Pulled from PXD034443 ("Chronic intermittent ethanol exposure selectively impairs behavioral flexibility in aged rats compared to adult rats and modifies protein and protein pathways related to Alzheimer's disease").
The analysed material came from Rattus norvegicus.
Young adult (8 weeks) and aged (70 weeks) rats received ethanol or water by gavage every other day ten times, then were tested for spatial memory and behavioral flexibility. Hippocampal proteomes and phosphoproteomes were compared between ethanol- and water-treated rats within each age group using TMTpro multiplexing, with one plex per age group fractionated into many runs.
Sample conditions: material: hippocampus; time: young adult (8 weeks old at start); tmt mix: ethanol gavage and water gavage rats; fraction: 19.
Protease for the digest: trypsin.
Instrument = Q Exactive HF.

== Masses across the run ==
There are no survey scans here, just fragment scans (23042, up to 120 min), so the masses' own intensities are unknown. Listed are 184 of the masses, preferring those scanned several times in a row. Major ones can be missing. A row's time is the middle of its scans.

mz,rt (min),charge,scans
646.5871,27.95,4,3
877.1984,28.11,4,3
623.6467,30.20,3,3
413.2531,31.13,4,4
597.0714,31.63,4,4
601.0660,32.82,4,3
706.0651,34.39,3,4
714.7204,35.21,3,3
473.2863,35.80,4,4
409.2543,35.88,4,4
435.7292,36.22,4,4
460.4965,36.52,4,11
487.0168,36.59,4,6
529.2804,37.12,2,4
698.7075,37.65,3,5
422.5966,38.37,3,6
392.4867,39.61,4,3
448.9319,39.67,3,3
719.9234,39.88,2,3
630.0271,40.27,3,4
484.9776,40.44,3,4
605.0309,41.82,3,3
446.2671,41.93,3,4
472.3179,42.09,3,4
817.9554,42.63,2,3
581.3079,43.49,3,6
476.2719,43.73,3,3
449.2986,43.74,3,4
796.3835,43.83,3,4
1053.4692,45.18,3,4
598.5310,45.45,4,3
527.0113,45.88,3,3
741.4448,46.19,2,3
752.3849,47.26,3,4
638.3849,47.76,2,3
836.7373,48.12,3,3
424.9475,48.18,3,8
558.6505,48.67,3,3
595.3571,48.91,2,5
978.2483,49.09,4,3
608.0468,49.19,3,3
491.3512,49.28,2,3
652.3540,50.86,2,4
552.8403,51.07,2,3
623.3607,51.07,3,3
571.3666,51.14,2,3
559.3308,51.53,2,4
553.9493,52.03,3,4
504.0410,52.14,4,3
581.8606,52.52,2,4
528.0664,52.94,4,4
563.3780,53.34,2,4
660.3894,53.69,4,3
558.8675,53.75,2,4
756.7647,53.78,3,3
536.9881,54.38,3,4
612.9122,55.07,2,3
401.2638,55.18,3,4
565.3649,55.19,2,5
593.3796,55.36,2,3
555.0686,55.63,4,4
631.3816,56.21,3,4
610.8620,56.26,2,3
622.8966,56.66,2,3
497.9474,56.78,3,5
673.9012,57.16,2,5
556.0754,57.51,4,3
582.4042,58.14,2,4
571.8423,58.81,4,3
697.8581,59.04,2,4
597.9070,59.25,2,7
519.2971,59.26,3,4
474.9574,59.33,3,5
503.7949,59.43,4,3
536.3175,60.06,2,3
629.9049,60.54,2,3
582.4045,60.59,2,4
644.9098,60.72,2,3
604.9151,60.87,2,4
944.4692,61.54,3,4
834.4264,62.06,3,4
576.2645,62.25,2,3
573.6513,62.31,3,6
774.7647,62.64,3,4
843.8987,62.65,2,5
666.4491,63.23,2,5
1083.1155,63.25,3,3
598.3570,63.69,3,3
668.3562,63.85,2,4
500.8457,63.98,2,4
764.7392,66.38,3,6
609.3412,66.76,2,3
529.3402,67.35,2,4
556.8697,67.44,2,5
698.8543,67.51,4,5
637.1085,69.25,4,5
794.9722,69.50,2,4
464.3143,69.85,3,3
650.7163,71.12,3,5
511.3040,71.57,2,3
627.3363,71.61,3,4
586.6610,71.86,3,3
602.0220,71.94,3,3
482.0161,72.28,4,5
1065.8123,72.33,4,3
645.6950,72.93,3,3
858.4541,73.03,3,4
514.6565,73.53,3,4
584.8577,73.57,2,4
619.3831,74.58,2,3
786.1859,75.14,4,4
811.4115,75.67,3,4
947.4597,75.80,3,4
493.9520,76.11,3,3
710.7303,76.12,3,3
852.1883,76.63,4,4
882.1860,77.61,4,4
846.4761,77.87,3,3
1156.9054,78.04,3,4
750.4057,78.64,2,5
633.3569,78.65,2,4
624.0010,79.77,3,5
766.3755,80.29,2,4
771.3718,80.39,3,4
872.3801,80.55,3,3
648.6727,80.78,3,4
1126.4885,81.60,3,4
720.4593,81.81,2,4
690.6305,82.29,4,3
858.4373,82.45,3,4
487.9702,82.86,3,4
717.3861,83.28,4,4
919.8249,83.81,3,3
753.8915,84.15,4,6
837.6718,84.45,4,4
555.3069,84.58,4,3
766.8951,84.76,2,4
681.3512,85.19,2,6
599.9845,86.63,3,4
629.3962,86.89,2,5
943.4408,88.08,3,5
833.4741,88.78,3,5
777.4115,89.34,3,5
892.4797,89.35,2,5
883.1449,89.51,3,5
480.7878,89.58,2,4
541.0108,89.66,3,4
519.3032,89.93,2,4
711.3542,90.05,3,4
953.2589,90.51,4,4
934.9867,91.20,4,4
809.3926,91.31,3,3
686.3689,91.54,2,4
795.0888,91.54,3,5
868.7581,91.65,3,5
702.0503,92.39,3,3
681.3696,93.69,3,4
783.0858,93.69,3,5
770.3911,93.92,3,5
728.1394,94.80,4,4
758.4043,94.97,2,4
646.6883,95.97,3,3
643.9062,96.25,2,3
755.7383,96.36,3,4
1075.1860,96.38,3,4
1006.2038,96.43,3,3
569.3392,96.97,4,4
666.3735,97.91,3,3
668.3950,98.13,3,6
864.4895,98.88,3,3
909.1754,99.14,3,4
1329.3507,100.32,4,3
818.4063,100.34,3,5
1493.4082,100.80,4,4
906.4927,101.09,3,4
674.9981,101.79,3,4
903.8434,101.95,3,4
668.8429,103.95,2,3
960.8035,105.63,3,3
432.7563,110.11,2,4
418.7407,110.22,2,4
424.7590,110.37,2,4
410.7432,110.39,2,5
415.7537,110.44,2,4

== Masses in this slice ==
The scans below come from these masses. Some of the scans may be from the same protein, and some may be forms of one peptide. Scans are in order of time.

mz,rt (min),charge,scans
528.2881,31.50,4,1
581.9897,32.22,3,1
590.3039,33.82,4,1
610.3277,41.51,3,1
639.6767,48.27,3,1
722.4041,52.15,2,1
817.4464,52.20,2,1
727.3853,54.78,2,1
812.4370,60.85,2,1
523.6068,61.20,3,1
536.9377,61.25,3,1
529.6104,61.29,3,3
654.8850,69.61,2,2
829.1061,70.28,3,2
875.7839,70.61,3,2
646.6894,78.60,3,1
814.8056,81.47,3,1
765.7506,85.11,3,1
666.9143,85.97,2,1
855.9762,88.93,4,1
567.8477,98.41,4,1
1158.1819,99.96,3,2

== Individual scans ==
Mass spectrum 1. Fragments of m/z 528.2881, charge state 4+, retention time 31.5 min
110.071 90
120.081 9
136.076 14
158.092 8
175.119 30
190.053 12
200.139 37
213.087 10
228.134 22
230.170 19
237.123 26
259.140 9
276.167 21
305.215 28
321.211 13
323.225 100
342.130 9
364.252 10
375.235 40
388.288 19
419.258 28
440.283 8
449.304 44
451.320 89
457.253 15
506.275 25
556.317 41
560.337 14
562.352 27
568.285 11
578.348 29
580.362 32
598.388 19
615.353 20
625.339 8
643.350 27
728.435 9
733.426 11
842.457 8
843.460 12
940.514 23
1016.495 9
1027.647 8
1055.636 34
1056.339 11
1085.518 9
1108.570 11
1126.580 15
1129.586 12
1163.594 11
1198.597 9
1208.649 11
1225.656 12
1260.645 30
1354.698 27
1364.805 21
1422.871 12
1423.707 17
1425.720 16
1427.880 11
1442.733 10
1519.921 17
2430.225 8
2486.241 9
Match: unknown

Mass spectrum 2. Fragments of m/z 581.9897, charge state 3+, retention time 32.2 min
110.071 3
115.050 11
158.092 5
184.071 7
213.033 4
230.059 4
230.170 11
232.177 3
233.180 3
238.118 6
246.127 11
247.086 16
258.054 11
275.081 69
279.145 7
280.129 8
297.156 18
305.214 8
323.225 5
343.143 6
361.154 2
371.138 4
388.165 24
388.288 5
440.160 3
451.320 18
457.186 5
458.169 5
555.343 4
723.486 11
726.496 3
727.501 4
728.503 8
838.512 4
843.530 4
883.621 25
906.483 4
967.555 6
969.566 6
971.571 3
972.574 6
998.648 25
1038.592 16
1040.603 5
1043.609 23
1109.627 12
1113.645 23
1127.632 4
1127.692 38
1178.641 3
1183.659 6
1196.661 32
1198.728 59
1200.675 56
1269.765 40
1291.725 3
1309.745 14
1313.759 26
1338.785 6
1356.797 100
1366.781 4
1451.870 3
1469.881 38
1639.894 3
Match: NC[Carbamidomethyl]LSAAEDK[TMTpro]K[TMTpro] (confidence 0.99)
Source protein: Core histone macro-H2A (Macroh2a2, B1WC28)
Fragment ions: 1356.797 = y7; 275.081 = b2; 1198.728 = y5; 1269.765 = y6; 1127.692 = y4; 1469.881 = y8; 998.648 = y3; 883.621 = y2; 388.165 = b3; 451.320 = y1; 247.086 = a2; 258.054 = b2-NH3; 305.214 = whole tag; 343.143 = int. C[Carbamidomethyl]LS-H2O; 1338.785 = y7-H2O; 457.186 = b4-H2O; 458.169 = b4-NH3; 371.138 = b3-NH3; 555.343 = y4-H2O(2+); 1451.870 = y8-H2O; 361.154 = int. C[Carbamidomethyl]LS

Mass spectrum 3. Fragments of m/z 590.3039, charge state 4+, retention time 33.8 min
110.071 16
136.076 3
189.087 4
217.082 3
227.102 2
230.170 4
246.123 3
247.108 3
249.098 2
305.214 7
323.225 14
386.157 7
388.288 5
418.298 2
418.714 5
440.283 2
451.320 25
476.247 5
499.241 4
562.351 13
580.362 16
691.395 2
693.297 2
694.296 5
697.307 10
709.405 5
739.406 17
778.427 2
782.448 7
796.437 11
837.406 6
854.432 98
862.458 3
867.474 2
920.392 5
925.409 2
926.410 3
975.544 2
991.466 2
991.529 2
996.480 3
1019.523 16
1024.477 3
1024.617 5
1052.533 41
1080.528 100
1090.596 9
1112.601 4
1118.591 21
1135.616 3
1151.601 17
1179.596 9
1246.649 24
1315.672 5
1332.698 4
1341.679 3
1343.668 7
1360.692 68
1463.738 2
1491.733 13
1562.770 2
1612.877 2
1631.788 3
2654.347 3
Match: [TMTpro]-EHHLS[Dehydrated]EVQNMASEEK[TMTpro] (confidence 0.40); else [TMTpro]-EHHLSE[Dehydrated]VQNMASEEK[TMTpro] (confidence 0.25); else [TMTpro]-E[Dehydrated]HHLSEVQNMASEEK[TMTpro] (confidence 0.25)
Source protein: Isocitrate dehydrogenase [NAD] subunit beta, mitochondrial (Idh3B, Q68FX0)
Fragment ions for the leading candidate: 1360.692 = b9; 451.320 = y1; 1246.649 = b8; 1118.591 = b7; 580.362 = y2; 110.071 = imm H; 1019.523 = b6; 562.351 = y2-H2O; 1491.733 = b10; 796.437 = y4; 1090.596 = a7; 1179.596 = precursor(2+); 305.214 = whole tag; 1343.668 = b9-NH3; 709.405 = y3; 1332.698 = a9; 1631.788 = b12-H2O; 1463.738 = a10; 991.529 = a6; 867.474 = y5; 691.395 = y3-H2O; 1562.770 = b11; 778.427 = y4-H2O

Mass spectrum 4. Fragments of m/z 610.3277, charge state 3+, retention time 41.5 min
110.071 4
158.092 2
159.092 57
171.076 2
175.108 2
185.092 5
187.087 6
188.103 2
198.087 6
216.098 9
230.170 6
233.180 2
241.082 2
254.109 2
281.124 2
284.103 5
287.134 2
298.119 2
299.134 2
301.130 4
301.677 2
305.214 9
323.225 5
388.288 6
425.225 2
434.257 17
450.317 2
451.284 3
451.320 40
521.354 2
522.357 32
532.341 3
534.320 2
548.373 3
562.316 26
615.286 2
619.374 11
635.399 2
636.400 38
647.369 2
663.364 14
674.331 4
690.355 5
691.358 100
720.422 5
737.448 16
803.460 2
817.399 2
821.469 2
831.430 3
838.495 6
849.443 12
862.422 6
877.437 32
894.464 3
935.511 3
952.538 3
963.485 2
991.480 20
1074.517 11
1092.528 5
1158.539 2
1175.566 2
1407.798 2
Match: [TMTpro]-EQEWNTTNAK[TMTpro] (confidence 0.99)
Source protein: RAB7A interacting MON1-CCZ1 complex subunit 1 (Rimoc1, A0A0G2JVL5)
Fragment ions: 691.358 = b3; 159.092 = imm W; 451.320 = y1; 636.400 = y3; 877.437 = b4; 522.357 = y2; 562.316 = b2; 991.480 = b5; 434.257 = b1; 737.448 = y4; 663.364 = a3; 849.443 = a4; 1074.517 = b6-H2O; 619.374 = y3-NH3; 305.214 = whole tag; 216.098 = int. NT; 838.495 = y5; 198.087 = int. NT-H2O; 1092.528 = b6; 720.422 = y4-NH3; 301.130 = int. WN; 674.331 = b3-NH3; 952.538 = y6; 935.511 = y6-NH3; 963.485 = a5; 534.320 = a2; 188.103 = int. NT-CO; 821.469 = y5-NH3; 1175.566 = b7-H2O; 287.134 = int. TNA

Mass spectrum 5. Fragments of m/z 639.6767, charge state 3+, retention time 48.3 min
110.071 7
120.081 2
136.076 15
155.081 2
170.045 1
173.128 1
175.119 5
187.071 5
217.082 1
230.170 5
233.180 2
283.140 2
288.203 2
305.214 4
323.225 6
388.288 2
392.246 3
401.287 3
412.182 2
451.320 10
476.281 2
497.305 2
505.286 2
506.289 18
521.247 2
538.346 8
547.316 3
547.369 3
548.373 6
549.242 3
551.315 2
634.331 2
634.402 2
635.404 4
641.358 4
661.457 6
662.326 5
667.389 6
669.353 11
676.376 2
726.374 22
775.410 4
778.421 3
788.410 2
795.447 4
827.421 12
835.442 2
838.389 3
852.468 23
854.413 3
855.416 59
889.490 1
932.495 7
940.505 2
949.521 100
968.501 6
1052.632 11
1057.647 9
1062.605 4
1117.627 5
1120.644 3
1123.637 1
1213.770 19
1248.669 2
Match: [TMTpro]-SNYGEIPGQEHLLR (confidence 0.99)
Source protein: Cytospin-A (Specc1l, Q2KN99)
Fragment ions: 949.521 = y8; 855.416 = b5; 852.468 = y7; 726.374 = b4; 506.289 = b2; 136.076 = imm Y; 827.421 = a5; 669.353 = b3; 538.346 = y4; 932.495 = y8-NH3; 110.071 = imm H; 968.501 = b6; 667.389 = y5; 175.119 = y1; 662.326 = int. PGQEHL; 187.071 = int. GE; 305.214 = whole tag; 795.447 = y6; 1062.605 = y9; 641.358 = a3; 392.246 = b1; 778.421 = y6-NH3; 401.287 = y3; 838.389 = b5-NH3; 549.242 = int. PGQEH; 940.505 = a6; 288.203 = y2; 283.140 = int. PGQ; 835.442 = y7-NH3; 155.081 = int. PG; 412.182 = int. PGQE; 1248.669 = y11

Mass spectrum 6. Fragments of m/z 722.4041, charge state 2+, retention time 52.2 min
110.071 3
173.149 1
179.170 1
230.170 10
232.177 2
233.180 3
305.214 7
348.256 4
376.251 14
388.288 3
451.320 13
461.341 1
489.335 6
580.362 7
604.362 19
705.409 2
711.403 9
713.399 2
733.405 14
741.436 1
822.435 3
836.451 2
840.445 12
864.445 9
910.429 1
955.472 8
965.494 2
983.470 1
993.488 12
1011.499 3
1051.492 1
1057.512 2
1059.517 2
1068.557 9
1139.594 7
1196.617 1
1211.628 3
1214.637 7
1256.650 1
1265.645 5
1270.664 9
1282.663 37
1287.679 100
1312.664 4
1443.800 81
Match: [TMTpro]-ALDEMEK[TMTpro] (confidence 0.99)
Source protein: Paraspeckle component 1 (Pspc1, Q4KLH4)
Fragment ions: 1443.800 = precursor; 604.362 = b3; 376.251 = b1; 733.405 = b4; 451.320 = y1; 840.445 = y4; 993.488 = b6; 864.445 = b5; 1068.557 = y6; 711.403 = y3; 955.472 = y5; 305.214 = whole tag; 580.362 = y2; 489.335 = b2; 348.256 = a1; 822.435 = y4-H2O; 705.409 = a4; 965.494 = a6; 713.399 = precursor-H2O(2+); 836.451 = a5; 461.341 = a2

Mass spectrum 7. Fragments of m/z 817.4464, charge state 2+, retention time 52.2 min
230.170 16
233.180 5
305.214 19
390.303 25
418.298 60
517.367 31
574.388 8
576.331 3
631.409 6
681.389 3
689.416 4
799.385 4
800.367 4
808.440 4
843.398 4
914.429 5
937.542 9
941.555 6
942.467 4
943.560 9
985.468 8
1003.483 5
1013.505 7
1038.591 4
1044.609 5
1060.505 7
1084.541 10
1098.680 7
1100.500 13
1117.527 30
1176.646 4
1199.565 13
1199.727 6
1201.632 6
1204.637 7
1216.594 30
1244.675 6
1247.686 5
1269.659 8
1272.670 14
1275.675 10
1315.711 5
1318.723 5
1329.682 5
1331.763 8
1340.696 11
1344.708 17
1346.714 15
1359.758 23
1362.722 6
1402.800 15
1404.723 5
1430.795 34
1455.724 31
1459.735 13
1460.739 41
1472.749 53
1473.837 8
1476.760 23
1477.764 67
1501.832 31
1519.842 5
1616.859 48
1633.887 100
Match: not identified

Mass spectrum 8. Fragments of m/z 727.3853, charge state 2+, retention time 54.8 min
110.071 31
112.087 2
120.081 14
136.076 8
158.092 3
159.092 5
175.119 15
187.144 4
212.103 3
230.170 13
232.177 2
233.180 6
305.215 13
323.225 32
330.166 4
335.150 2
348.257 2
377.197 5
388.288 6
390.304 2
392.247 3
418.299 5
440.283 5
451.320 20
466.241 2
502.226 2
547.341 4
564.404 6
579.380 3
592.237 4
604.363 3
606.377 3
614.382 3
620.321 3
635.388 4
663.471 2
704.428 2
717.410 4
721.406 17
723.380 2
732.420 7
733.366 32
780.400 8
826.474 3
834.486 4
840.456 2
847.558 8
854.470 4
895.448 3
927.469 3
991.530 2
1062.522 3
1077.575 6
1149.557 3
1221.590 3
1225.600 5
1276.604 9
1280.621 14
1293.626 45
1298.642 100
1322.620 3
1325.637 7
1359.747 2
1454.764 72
Match: [TMTpro]-STLDINEMAR (confidence 0.90)
Source protein: Cytospin-A (Specc1l, Q2KN99)
Fragment ions: 733.366 = y6; 721.406 = b4; 175.119 = y1; 305.215 = whole tag; 1077.575 = b7; 377.197 = y3; 834.486 = b5; 1062.522 = y9; 158.092 = y1-NH3; 392.247 = b1; 606.377 = b3; 112.087 = imm R-NH3

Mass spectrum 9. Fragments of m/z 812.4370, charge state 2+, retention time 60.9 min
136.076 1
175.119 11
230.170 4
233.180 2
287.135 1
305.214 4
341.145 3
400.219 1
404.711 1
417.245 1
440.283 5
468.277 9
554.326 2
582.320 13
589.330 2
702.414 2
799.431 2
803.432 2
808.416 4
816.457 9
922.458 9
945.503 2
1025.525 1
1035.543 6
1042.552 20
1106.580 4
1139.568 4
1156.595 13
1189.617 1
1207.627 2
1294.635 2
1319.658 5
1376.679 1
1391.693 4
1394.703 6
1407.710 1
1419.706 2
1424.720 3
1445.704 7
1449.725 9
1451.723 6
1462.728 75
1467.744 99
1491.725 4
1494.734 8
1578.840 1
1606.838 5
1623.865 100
Match: [TMTpro]-YNPENLATLER (confidence 0.99)
Source protein: Eukaryotic translation initiation factor 3 subunit K (Eif3k, A0A8I6AIB7)
Fragment ions: 1623.865 = precursor; 1042.552 = y9; 582.320 = b2; 1156.595 = y10; 175.119 = y1; 922.458 = b5; 816.457 = y7; 468.277 = b1; 1035.543 = b6; 440.283 = a1; 808.416 = b4; 305.214 = whole tag; 1106.580 = b7; 1139.568 = y10-NH3; 341.145 = int. NPE; 702.414 = y6; 554.326 = a2; 589.330 = y5; 803.432 = precursor-H2O(2+); 799.431 = y7-NH3; 1207.627 = b8; 945.503 = y8; 417.245 = y3; 1189.617 = b8-H2O; 287.135 = y2-NH3; 400.219 = y3-NH3; 1025.525 = y9-NH3; 136.076 = imm Y

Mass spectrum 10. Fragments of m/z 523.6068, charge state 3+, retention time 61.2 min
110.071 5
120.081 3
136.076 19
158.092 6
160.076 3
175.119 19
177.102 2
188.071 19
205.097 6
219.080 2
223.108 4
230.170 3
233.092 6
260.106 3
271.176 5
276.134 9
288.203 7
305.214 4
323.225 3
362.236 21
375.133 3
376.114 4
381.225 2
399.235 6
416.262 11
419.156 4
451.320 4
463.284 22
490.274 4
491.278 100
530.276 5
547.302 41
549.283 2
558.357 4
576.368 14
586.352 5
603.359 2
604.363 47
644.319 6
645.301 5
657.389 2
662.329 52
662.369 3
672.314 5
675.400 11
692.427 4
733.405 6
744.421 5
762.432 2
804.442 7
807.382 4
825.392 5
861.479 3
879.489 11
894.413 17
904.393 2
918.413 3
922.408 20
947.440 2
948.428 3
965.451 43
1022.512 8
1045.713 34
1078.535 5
Match: [TMTpro]-GELAS[Dehydrated]YDMQLR (confidence 0.80)
Source protein: Isocitrate dehydrogenase [NAD] subunit beta, mitochondrial (Idh3B, Q68FX0), if the peptide is right
Fragment ions: 491.278 = b2; 662.329 = y5; 604.363 = b3; 965.451 = y8; 547.302 = y4; 463.284 = a2; 362.236 = b1; 175.119 = y1; 136.076 = imm Y; 894.413 = y7; 576.368 = a3; 416.262 = y3; 675.400 = b4; 1022.512 = b7; 288.203 = y2; 233.092 = int. S[Dehydrated]Y; 158.092 = y1-NH3; 205.097 = int. S[Dehydrated]Y-CO; 399.235 = y3-NH3; 644.319 = y5-H2O; 645.301 = y5-NH3; 744.421 = b5; 586.352 = b3-H2O; 825.392 = y6; 271.176 = y2-NH3; 530.276 = y4-NH3; 1078.535 = y9; 305.214 = whole tag; 807.382 = y6-H2O; 419.156 = int. AS[Dehydrated]YD; 260.106 = int. MQ; 375.133 = int. DMQ; 948.428 = y8-NH3; 657.389 = b4-H2O; 947.440 = y8-H2O

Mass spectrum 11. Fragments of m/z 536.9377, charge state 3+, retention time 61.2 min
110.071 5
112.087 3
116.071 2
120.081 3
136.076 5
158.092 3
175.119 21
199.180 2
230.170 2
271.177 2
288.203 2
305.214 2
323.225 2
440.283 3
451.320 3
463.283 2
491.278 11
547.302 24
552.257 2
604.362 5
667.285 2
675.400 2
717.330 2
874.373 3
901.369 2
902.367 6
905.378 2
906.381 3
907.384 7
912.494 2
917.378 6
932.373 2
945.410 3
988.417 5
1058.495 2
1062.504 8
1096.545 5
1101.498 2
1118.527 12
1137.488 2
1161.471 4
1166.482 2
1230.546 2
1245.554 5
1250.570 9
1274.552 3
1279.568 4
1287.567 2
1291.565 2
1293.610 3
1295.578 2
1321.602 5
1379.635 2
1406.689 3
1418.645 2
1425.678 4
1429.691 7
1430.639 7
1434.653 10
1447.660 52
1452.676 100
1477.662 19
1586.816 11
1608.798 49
Match: [TMTpro]-GELASYDMQLR, carrying a sodium ion in place of a proton (+21.982 Da) at an undetermined site (confidence 0.90)
Source protein: Isocitrate dehydrogenase [NAD] subunit beta, mitochondrial (Idh3B, Q68FX0)
Fragment ions: 1608.798 = precursor; 547.302 = y4; 175.119 = y1; 1118.527 = y9; 491.278 = b2; 1062.504 = b7; 917.378 = y7-NH3; 604.362 = b3; 1321.602 = b9; 988.417 = y8-NH3; 136.076 = imm Y; 158.092 = y1-NH3; 112.087 = imm R-NH3; 1293.610 = a9; 463.283 = a2; 305.214 = whole tag; 1101.498 = y9-NH3; 667.285 = y5-NH3; 271.177 = y2-NH3; 675.400 = b4; 1230.546 = y10-NH3; 288.203 = y2

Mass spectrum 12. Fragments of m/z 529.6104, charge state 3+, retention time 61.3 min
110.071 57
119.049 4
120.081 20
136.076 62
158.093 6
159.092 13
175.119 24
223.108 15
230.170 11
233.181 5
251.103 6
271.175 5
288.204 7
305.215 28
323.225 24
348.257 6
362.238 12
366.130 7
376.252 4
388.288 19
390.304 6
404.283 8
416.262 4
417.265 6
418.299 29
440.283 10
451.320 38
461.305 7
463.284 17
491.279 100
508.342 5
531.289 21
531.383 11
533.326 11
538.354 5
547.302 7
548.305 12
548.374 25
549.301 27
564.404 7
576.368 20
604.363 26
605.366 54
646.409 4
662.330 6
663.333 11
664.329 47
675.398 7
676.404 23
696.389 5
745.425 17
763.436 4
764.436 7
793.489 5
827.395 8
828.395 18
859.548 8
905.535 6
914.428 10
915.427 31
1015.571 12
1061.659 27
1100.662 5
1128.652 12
Relative to scan 11, the neutral mass is about 21.98 Da lighter. The peaks in common include that scan's b2, b3, b4, y1, y2 and y4.
Match: [TMTpro]-GELASYDMQLR (confidence 0.99)
Source protein: Isocitrate dehydrogenase [NAD] subunit beta, mitochondrial (Idh3B, Q68FX0)
Fragment ions: 491.279 = b2; 136.076 = imm Y; 305.215 = whole tag; 604.363 = b3; 175.119 = y1; 576.368 = a3; 463.284 = a2; 362.238 = b1; 675.398 = b4; 366.130 = int. SYD; 288.204 = y2; 547.302 = y4; 158.093 = y1-NH3; 662.330 = y5; 271.175 = y2-NH3; 416.262 = y3

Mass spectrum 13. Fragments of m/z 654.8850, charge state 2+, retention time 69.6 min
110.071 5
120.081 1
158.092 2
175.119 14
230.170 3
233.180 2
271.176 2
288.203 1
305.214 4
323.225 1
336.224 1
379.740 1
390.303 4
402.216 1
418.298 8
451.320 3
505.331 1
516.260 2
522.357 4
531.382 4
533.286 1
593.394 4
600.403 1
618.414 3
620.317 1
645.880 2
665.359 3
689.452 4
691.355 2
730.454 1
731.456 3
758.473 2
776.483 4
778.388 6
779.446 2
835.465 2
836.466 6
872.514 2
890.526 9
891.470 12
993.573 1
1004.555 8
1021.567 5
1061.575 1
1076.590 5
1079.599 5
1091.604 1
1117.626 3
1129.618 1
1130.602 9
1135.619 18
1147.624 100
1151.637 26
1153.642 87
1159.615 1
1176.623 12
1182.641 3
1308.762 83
Match: [TMTpro]-LLSASNMLR (confidence 0.99)
Source protein: Isocitrate dehydrogenase [NAD] subunit beta, mitochondrial (Idh3B, Q68FX0)
Fragment ions: 1308.762 = precursor; 175.119 = y1; 891.470 = y8; 890.526 = b6; 418.298 = b1; 778.388 = y7; 1021.567 = b7; 531.382 = b2; 305.214 = whole tag; 776.483 = b5; 689.452 = b4; 390.303 = a1; 618.414 = b3; 1117.626 = b8-NH3; 271.176 = y2-NH3; 645.880 = precursor-H2O(2+); 758.473 = b5-H2O; 691.355 = y6; 158.092 = y1-NH3; 516.260 = y4-NH3; 872.514 = b6-H2O; 620.317 = y5; 600.403 = b3-H2O; 288.203 = y2; 533.286 = y4; 993.573 = a7; 402.216 = y3-NH3

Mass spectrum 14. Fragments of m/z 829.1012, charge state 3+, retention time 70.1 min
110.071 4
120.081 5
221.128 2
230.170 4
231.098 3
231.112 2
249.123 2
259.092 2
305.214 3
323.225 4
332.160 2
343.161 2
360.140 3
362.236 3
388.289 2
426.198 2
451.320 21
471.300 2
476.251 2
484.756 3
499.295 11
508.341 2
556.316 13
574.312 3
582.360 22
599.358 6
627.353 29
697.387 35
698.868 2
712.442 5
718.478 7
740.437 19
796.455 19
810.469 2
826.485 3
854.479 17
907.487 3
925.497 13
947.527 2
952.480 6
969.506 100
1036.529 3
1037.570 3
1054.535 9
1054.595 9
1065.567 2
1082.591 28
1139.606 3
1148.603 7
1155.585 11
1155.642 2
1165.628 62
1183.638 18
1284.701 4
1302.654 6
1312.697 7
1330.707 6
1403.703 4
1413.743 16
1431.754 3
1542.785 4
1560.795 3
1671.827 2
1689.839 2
Match: [TMTpro]-GHGALNDLTFTEEVDMK[TMTpro] (confidence 0.99)
Source protein: Inter-alpha-trypsin inhibitor heavy chain H3 (Itih3, Q63416)
Fragment ions: 969.506 = b7; 1165.628 = b9-H2O; 697.387 = y3; 627.353 = b4; 1082.591 = b8; 582.360 = y2; 451.320 = y1; 796.455 = y4; 740.437 = b5; 1183.638 = b9; 854.479 = b6; 1413.743 = b11-H2O; 556.316 = b3; 925.497 = y5; 1155.585 = y7; 499.295 = b2; 1054.535 = y6; 1054.595 = a8; 1312.697 = b10-H2O; 599.358 = a4; 1330.707 = b10; 1302.654 = y8; 120.081 = imm F; 712.442 = a5; 1542.785 = b12-H2O; 110.071 = imm H; 1403.703 = y9; 305.214 = whole tag; 231.098 = int. TE; 1431.754 = b11; 907.487 = y5-H2O; 360.140 = int. TEE; 1560.795 = b12; 362.236 = b1; 826.485 = a6; 1036.529 = y6-H2O; 1689.839 = b13; 343.161 = int. LND; 221.128 = int. TF-CO; 249.123 = int. TF; 476.251 = b7-H2O(2+); 259.092 = int. EE; 1671.827 = b13-H2O; 471.300 = a2; 1065.567 = b8-NH3; 1155.642 = a9; 231.112 = int. TF-H2O

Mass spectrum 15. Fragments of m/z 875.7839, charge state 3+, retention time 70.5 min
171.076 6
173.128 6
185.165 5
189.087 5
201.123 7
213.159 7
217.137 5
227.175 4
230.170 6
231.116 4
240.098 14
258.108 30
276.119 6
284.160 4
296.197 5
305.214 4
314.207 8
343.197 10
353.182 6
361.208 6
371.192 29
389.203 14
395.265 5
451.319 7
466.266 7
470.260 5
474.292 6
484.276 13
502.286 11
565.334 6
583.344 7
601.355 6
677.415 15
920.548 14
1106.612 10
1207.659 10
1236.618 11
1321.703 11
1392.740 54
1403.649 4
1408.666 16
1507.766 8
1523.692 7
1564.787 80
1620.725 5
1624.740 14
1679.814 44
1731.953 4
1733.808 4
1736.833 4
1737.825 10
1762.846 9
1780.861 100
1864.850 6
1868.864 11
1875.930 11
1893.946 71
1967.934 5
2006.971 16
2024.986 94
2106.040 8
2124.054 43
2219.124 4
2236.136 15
Match: STSILVMLTDGDANTGESRPEK[TMTpro] (confidence 0.99)
Source protein: Inter-alpha-trypsin inhibitor heavy chain H3 (Itih3, Q63416)
Fragment ions: 1780.861 = y14; 2024.986 = y16; 1564.787 = y12; 1893.946 = y15; 1392.740 = y10; 1679.814 = y13; 2124.054 = y17; 258.108 = b3-H2O; 371.192 = b4-H2O; 2006.971 = y16-H2O; 677.415 = y3; 920.548 = y5; 389.203 = b4; 484.276 = b5-H2O; 1321.703 = y9; 502.286 = b5; 1875.930 = y15-H2O; 1106.612 = y7; 1207.659 = y8; 1762.846 = y14-H2O; 314.207 = int. SIL; 1507.766 = y11; 2106.040 = y17-H2O; 583.344 = b6-H2O; 451.319 = y1; 201.123 = int. SI; 213.159 = int. LV; 276.119 = b3; 361.208 = a4; 173.128 = int. SI-CO; 474.292 = a5; 171.076 = b2-H2O; 601.355 = b6; 296.197 = int. SIL-H2O; 189.087 = b2; 185.165 = int. LV-CO; 305.214 = whole tag; 231.116 = int. VM; 2219.124 = y18-H2O; 227.175 = int. IL

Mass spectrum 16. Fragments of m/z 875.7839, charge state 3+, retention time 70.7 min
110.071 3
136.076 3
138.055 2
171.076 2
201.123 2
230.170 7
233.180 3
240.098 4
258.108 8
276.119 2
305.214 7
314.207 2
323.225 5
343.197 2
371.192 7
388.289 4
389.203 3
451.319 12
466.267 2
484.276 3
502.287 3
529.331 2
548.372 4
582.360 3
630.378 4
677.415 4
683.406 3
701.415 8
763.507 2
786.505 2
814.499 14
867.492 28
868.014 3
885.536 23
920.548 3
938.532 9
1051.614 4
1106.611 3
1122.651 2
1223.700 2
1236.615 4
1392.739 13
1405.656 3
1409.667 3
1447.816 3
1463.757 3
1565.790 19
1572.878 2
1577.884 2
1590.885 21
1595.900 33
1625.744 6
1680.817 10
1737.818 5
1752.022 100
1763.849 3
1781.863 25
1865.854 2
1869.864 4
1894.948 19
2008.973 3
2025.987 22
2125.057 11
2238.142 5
The same precursor as scan 15 and at about the same time. Recurring here: scan 15's b3, b4, b5, y1, y3, y5, y7 and y10.
Match: STSILVMLTDGDANTGESRPEK[TMTpro] (confidence 0.90)
Source protein: Inter-alpha-trypsin inhibitor heavy chain H3 (Itih3, Q63416)
Fragment ions: 1392.739 = y10; 451.319 = y1; 258.108 = b3-H2O; 371.192 = b4-H2O; 305.214 = whole tag; 677.415 = y3; 389.203 = b4; 920.548 = y5; 502.287 = b5; 484.276 = b5-H2O; 1106.611 = y7; 1763.849 = y14-NH3; 171.076 = b2-H2O; 276.119 = b3

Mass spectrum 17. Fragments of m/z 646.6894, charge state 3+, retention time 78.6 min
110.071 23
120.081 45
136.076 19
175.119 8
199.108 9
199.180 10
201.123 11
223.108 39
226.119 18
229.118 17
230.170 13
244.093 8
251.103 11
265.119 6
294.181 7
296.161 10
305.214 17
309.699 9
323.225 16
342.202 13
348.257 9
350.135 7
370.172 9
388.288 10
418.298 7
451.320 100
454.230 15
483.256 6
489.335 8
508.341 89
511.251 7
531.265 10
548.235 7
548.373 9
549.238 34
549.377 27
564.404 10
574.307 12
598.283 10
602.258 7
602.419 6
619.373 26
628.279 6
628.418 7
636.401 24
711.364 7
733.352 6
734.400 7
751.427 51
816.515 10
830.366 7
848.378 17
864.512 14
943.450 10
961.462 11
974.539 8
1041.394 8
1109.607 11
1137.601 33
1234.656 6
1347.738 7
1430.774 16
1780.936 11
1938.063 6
Match: SYSGPQIDILIDQGK[TMTpro] (confidence 0.99)
Source protein: S-formylglutathione hydrolase (Esd, B0BNE5)
Fragment ions: 451.320 = y1; 508.341 = y2; 751.427 = y4; 223.108 = a2; 619.373 = y3-NH3; 636.401 = y3; 136.076 = imm Y; 226.119 = int. PQ; 848.378 = b8; 229.118 = int. ID; 305.214 = whole tag; 454.230 = int. PQID; 864.512 = y5; 342.202 = int. IDI; 251.103 = b2; 201.123 = int. ID-CO; 961.462 = b9; 943.450 = b9-H2O; 370.172 = int. SGPQ; 244.093 = int. DQ; 830.366 = b8-H2O; 734.400 = y4-NH3; 602.258 = b6-H2O; 733.352 = b7; 1938.063 = precursor

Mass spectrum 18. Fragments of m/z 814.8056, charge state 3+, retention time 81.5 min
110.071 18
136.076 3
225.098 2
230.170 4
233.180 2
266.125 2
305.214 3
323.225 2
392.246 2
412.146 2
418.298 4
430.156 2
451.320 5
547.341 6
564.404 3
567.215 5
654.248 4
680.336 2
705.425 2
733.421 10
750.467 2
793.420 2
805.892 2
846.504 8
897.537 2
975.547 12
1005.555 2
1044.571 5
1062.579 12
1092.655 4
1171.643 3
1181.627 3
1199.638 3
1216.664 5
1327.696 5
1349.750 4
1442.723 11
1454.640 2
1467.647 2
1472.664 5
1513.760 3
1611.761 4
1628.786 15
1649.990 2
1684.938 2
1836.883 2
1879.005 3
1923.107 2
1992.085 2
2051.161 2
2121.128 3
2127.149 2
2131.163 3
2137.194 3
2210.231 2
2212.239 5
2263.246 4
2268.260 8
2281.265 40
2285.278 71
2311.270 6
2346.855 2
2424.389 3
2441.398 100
Match: [TMTpro]-SQC[Carbamidomethyl]LSTLVRPVFGELK[TMTpro] (confidence 0.90)
Source protein: non-specific serine/threonine protein kinase (Stk25, A0A8I5ZQ80)
Fragment ions: 451.320 = y1; 1349.750 = b9; 1879.005 = b14; 305.214 = whole tag; 564.404 = y2; 2051.161 = y15; 793.420 = b4; 897.537 = y5; 392.246 = b1; 1992.085 = b15; 680.336 = b3; 1923.107 = y14; 750.467 = y4; 1649.990 = y12

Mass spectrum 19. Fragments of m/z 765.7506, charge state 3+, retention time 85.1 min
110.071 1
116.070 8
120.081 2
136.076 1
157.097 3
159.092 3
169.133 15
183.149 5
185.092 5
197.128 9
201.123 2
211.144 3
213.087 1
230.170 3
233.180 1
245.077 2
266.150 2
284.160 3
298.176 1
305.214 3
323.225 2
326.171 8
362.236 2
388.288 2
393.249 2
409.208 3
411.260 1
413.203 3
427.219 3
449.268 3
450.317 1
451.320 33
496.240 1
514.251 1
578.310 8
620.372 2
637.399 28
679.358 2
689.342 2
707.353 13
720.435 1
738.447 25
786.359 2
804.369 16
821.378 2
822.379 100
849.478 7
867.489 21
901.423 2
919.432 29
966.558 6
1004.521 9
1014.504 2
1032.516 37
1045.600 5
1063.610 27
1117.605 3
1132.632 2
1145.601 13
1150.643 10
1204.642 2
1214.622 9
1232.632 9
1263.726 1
Match: [TMTpro]-GSEEDPLLSPVETWK[TMTpro] (confidence 0.99)
Source protein: Rho GTPase-activating protein 5 (Arhgap5, A6HBI5)
Fragment ions: 822.379 = b5; 1032.516 = b7; 451.320 = y1; 919.432 = b6; 637.399 = y2; 1063.610 = y6; 738.447 = y3; 867.489 = y4; 804.369 = b5-H2O; 169.133 = int. PV-CO; 707.353 = b4; 1145.601 = b8; 1150.643 = y7; 1232.632 = b9; 197.128 = int. PV; 1004.521 = a7; 1214.622 = b9-H2O; 326.171 = int. DPL; 578.310 = b3; 849.478 = y4-H2O; 966.558 = y5; 1045.600 = y6-H2O; 185.092 = int. SP; 183.149 = int. PL-CO; 305.214 = whole tag; 284.160 = int. SPV; 427.219 = int. PVET; 159.092 = imm W; 1117.605 = a8; 413.203 = int. SPVE; 449.268 = b2; 211.144 = int. PL; 157.097 = int. SP-CO; 1014.504 = b7-H2O; 1132.632 = y7-H2O; 362.236 = b1; 201.123 = int. LS; 1204.642 = a9; 901.423 = b6-H2O; 689.342 = b4-H2O; 679.358 = a4; 266.150 = int. SPV-H2O; 620.372 = y2-NH3; 245.077 = int. ED; 1263.726 = y8; 298.176 = int. LSP; 213.087 = int. DP; 720.435 = y3-H2O; 411.260 = int. PLLS

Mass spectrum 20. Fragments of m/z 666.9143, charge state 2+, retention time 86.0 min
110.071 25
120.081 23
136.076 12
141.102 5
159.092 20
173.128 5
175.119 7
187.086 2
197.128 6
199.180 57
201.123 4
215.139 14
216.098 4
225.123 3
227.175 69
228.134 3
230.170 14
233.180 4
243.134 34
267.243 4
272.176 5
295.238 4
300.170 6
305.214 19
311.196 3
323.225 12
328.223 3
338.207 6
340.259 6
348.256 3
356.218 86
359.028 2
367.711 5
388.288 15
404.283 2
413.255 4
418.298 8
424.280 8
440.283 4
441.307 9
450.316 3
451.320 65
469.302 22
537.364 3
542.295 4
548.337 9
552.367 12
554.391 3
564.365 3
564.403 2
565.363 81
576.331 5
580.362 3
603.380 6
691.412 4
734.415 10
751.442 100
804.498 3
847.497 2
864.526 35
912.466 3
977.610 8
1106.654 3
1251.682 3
Match: LLELLWNK[TMTpro] (confidence 0.99)
Source protein: COP9 signalosome complex subunit 5 (Cops5, F7EUU4)
Fragment ions: 751.442 = y3; 356.218 = b3; 565.363 = y2; 227.175 = b2; 451.320 = y1; 199.180 = a2; 864.526 = y4; 243.134 = int. LE; 469.302 = b4; 159.092 = imm W; 305.214 = whole tag; 215.139 = int. LE-CO; 734.415 = y3-NH3; 548.337 = y2-NH3; 441.307 = a4; 977.610 = y5; 338.207 = b3-H2O; 300.170 = int. LW; 272.176 = int. LW-CO; 542.295 = int. ELLW; 413.255 = int. LLW; 1106.654 = y6; 225.123 = int. LE-H2O; 328.223 = a3; 847.497 = y4-NH3

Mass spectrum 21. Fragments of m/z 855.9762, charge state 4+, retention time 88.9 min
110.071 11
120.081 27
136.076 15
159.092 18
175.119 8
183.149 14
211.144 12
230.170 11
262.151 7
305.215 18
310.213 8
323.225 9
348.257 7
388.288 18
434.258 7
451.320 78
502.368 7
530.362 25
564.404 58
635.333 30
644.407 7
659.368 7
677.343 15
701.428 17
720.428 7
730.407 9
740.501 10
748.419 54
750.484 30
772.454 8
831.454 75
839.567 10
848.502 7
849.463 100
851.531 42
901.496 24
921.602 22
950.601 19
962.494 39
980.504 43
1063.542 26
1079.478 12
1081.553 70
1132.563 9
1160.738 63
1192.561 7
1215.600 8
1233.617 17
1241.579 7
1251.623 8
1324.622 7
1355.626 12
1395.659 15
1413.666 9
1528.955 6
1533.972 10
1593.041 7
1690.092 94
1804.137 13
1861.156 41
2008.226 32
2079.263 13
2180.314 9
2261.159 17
Match: [TMTpro]-EGGSITMTC[Carbamidomethyl]TAFGNPK[TMTpro]PIVTWLK[TMTpro] (confidence 0.99)
Source protein: Protein turtle homolog B (Igsf9b, D3ZB51)
Fragment ions: 849.463 = b6; 1690.092 = y9; 451.320 = y1; 831.454 = b6-H2O; 1081.553 = b8; 1160.738 = y7; 564.404 = y2; 748.419 = b5; 980.504 = b7; 851.531 = y4; 1861.156 = y11; 962.494 = b7-H2O; 2008.226 = y12; 750.484 = y3; 635.333 = b4; 120.081 = imm F; 1063.542 = b8-H2O; 530.362 = int. PK[TMTpro]; 950.601 = y5; 159.092 = imm W; 305.215 = whole tag; 701.428 = int. GNPK[TMTpro]; 2261.159 = b16; 1395.659 = b11-H2O; 183.149 = int. PI-CO; 1804.137 = y10; 2079.263 = y13; 211.144 = int. PI; 740.501 = int. PK[TMTpro]PI; 839.567 = int. PK[TMTpro]PIV; 730.407 = b5-H2O; 1413.666 = b11; 2180.314 = y14; 310.213 = int. PIV; 644.407 = int. NPK[TMTpro]; 434.258 = b1; 1324.622 = b10-H2O; 1593.041 = y8; 502.368 = int. PK[TMTpro]-CO; 1241.579 = b9
Apparently also in the isolation window: [TMTpro]-APEGIEPLVYLC[Carbamidomethyl]QTDTEAVR, charge 3, m/z 855.78; its peaks: 175.119 = y1; 659.368 = b4; 772.454 = b5; 901.496 = b6; 1079.478 = y9; 1192.561 = y10; 1355.626 = y11

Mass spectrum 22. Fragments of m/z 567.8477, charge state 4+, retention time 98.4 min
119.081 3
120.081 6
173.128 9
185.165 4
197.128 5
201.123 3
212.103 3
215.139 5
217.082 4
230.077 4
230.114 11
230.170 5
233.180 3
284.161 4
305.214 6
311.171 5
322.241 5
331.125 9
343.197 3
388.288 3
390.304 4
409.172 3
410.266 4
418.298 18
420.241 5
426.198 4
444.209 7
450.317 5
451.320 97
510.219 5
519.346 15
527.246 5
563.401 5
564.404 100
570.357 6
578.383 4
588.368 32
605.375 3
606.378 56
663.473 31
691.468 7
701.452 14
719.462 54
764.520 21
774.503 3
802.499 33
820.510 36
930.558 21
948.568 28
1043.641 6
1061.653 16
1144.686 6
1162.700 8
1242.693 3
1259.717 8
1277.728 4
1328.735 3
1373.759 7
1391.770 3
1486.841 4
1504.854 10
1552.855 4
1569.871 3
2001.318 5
Match: [TMTpro]-ITSLTQLTDNLTVLK[TMTpro] (confidence 0.99)
Source protein: E3 ubiquitin-protein ligase TRIM32 (Trim32, Q66H79)
Fragment ions: 564.404 = y2; 451.320 = y1; 606.378 = b3; 719.462 = b4; 820.510 = b5; 802.499 = b5-H2O; 588.368 = b3-H2O; 663.473 = y3; 948.568 = b6; 930.558 = b6-H2O; 764.520 = y4; 418.298 = b1; 1061.653 = b7; 519.346 = b2; 701.452 = b4-H2O; 230.114 = int. TQ; 1504.854 = b11; 331.125 = int. TDN; 173.128 = int. SL-CO; 1162.700 = b8; 1259.717 = b9-H2O; 1373.759 = b10-H2O; 691.468 = a4; 444.209 = int. LTDN; 1043.641 = b7-H2O; 305.214 = whole tag; 1144.686 = b8-H2O; 197.128 = int. LT-H2O; 215.139 = int. LT; 230.077 = int. DN; 217.082 = int. TD; 1277.728 = b9; 390.304 = a1; 578.383 = a3; 1486.841 = b11-H2O; 1391.770 = b10; 201.123 = int. SL; 212.103 = int. TQ-H2O; 343.197 = int. LTQ

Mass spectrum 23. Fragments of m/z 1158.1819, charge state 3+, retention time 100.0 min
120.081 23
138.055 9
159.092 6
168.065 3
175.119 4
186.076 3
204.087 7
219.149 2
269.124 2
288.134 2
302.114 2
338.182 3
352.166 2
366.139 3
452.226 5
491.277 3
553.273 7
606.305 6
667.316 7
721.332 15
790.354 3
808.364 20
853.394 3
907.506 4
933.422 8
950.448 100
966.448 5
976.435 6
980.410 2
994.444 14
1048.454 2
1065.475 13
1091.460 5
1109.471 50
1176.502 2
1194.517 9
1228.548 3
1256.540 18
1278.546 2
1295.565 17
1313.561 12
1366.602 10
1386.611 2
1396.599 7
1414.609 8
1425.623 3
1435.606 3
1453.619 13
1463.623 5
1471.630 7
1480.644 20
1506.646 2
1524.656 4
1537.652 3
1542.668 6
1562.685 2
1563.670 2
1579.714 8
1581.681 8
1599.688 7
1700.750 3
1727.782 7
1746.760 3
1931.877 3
Match: [TMTpro]-GEDDSWDFGTGAGFFVNATEDPWNTNYR (confidence 0.99)
Source protein: S-formylglutathione hydrolase (Esd, B0BNE5)
Fragment ions: 950.448 = y7; 1109.471 = b7; 120.081 = imm F; 1480.644 = y12; 808.364 = b5; 1256.540 = b8; 1295.565 = y10; 721.332 = b4; 994.444 = b6; 1065.475 = y8; 1453.619 = b11-H2O; 1313.561 = b9; 1366.602 = y11; 1194.517 = y9; 1579.714 = y13; 1414.609 = b10; 1581.681 = b13-H2O; 933.422 = y7-NH3; 667.316 = y5; 1599.688 = b13; 553.273 = y4; 1396.599 = b10-H2O; 1471.630 = b11; 159.092 = imm W; 1542.668 = b12; 976.435 = b6-H2O; 606.305 = b3; 452.226 = y3; 1463.623 = y12-NH3; 1091.460 = b7-H2O; 966.448 = a6; 175.119 = y1; 1524.656 = b12-H2O; 853.394 = y6; 790.354 = y13(2+); 1746.760 = b14; 1228.548 = a8; 338.182 = y2; 491.277 = b2; 352.166 = int. GFF; 1386.611 = a10; 302.114 = int. WD; 1562.685 = y13-NH3; 1048.454 = y8-NH3; 1278.546 = y10-NH3; 1176.502 = y9-H2O

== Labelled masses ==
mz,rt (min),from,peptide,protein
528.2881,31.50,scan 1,unknown,-
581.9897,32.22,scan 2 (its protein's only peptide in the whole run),NC[Carbamidomethyl]LSAAEDK[TMTpro]K[TMTpro],Macroh2a2 (rests on one peptide)
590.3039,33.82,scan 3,[TMTpro]-EHHLS[Dehydrated]EVQNMASEEK[TMTpro] (site uncertain),Idh3B
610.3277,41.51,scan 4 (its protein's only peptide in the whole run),[TMTpro]-EQEWNTTNAK[TMTpro],Rimoc1 (rests on one peptide)
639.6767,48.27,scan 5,[TMTpro]-SNYGEIPGQEHLLR,Specc1l
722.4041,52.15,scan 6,[TMTpro]-ALDEMEK[TMTpro],Pspc1
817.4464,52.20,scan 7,unknown,-
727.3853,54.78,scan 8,[TMTpro]-STLDINEMAR,Specc1l
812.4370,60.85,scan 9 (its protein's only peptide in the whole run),[TMTpro]-YNPENLATLER,Eif3k (rests on one peptide)
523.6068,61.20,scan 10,[TMTpro]-GELAS[Dehydrated]YDMQLR (uncertain),"Idh3B, if the peptide is right"
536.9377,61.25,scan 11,"[TMTpro]-GELASYDMQLR plus a sodium ion in place of a proton (+21.982 Da), site not determined",Idh3B
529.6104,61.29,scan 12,[TMTpro]-GELASYDMQLR,Idh3B
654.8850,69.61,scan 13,[TMTpro]-LLSASNMLR,Idh3B
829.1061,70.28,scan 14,[TMTpro]-GHGALNDLTFTEEVDMK[TMTpro],Itih3
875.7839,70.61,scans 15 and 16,STSILVMLTDGDANTGESRPEK[TMTpro],Itih3
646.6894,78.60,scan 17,SYSGPQIDILIDQGK[TMTpro],Esd
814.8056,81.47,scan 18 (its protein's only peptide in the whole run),[TMTpro]-SQC[Carbamidomethyl]LSTLVRPVFGELK[TMTpro],Stk25 (rests on one peptide)
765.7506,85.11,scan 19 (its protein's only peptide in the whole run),[TMTpro]-GSEEDPLLSPVETWK[TMTpro],Arhgap5 (rests on one peptide)
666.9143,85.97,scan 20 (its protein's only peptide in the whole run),LLELLWNK[TMTpro],Cops5 (rests on one peptide)
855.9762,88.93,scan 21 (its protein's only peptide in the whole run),[TMTpro]-EGGSITMTC[Carbamidomethyl]TAFGNPK[TMTpro]PIVTWLK[TMTpro],Igsf9b (rests on one peptide)
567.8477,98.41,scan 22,[TMTpro]-ITSLTQLTDNLTVLK[TMTpro],Trim32
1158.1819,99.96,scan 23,[TMTpro]-GEDDSWDFGTGAGFFVNATEDPWNTNYR,Esd

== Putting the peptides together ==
- Scans 3, 11, 12 and 13: 3 peptides of Isocitrate dehydrogenase [NAD] subunit beta, mitochondrial (Idh3B, Q68FX0). These scans cover residues 82-96, 123-133 and 326-334 of its 385 residues. Scan 10 may belong here too.
- Scans 5 and 8: 2 peptides of Cytospin-A (Specc1l, Q2KN99). These scans cover residues 907-920 and 1087-1096 of its 1118 residues.
- Scans 14, 15 and 16: 2 peptides of Inter-alpha-trypsin inhibitor heavy chain H3 (Itih3, Q63416). These scans cover residues 386-407 and 521-537 of its 887 residues.
- Scans 17 and 23: 2 peptides of S-formylglutathione hydrolase (Esd, B0BNE5). These scans cover residues 92-119 and 210-224 of its 282 residues.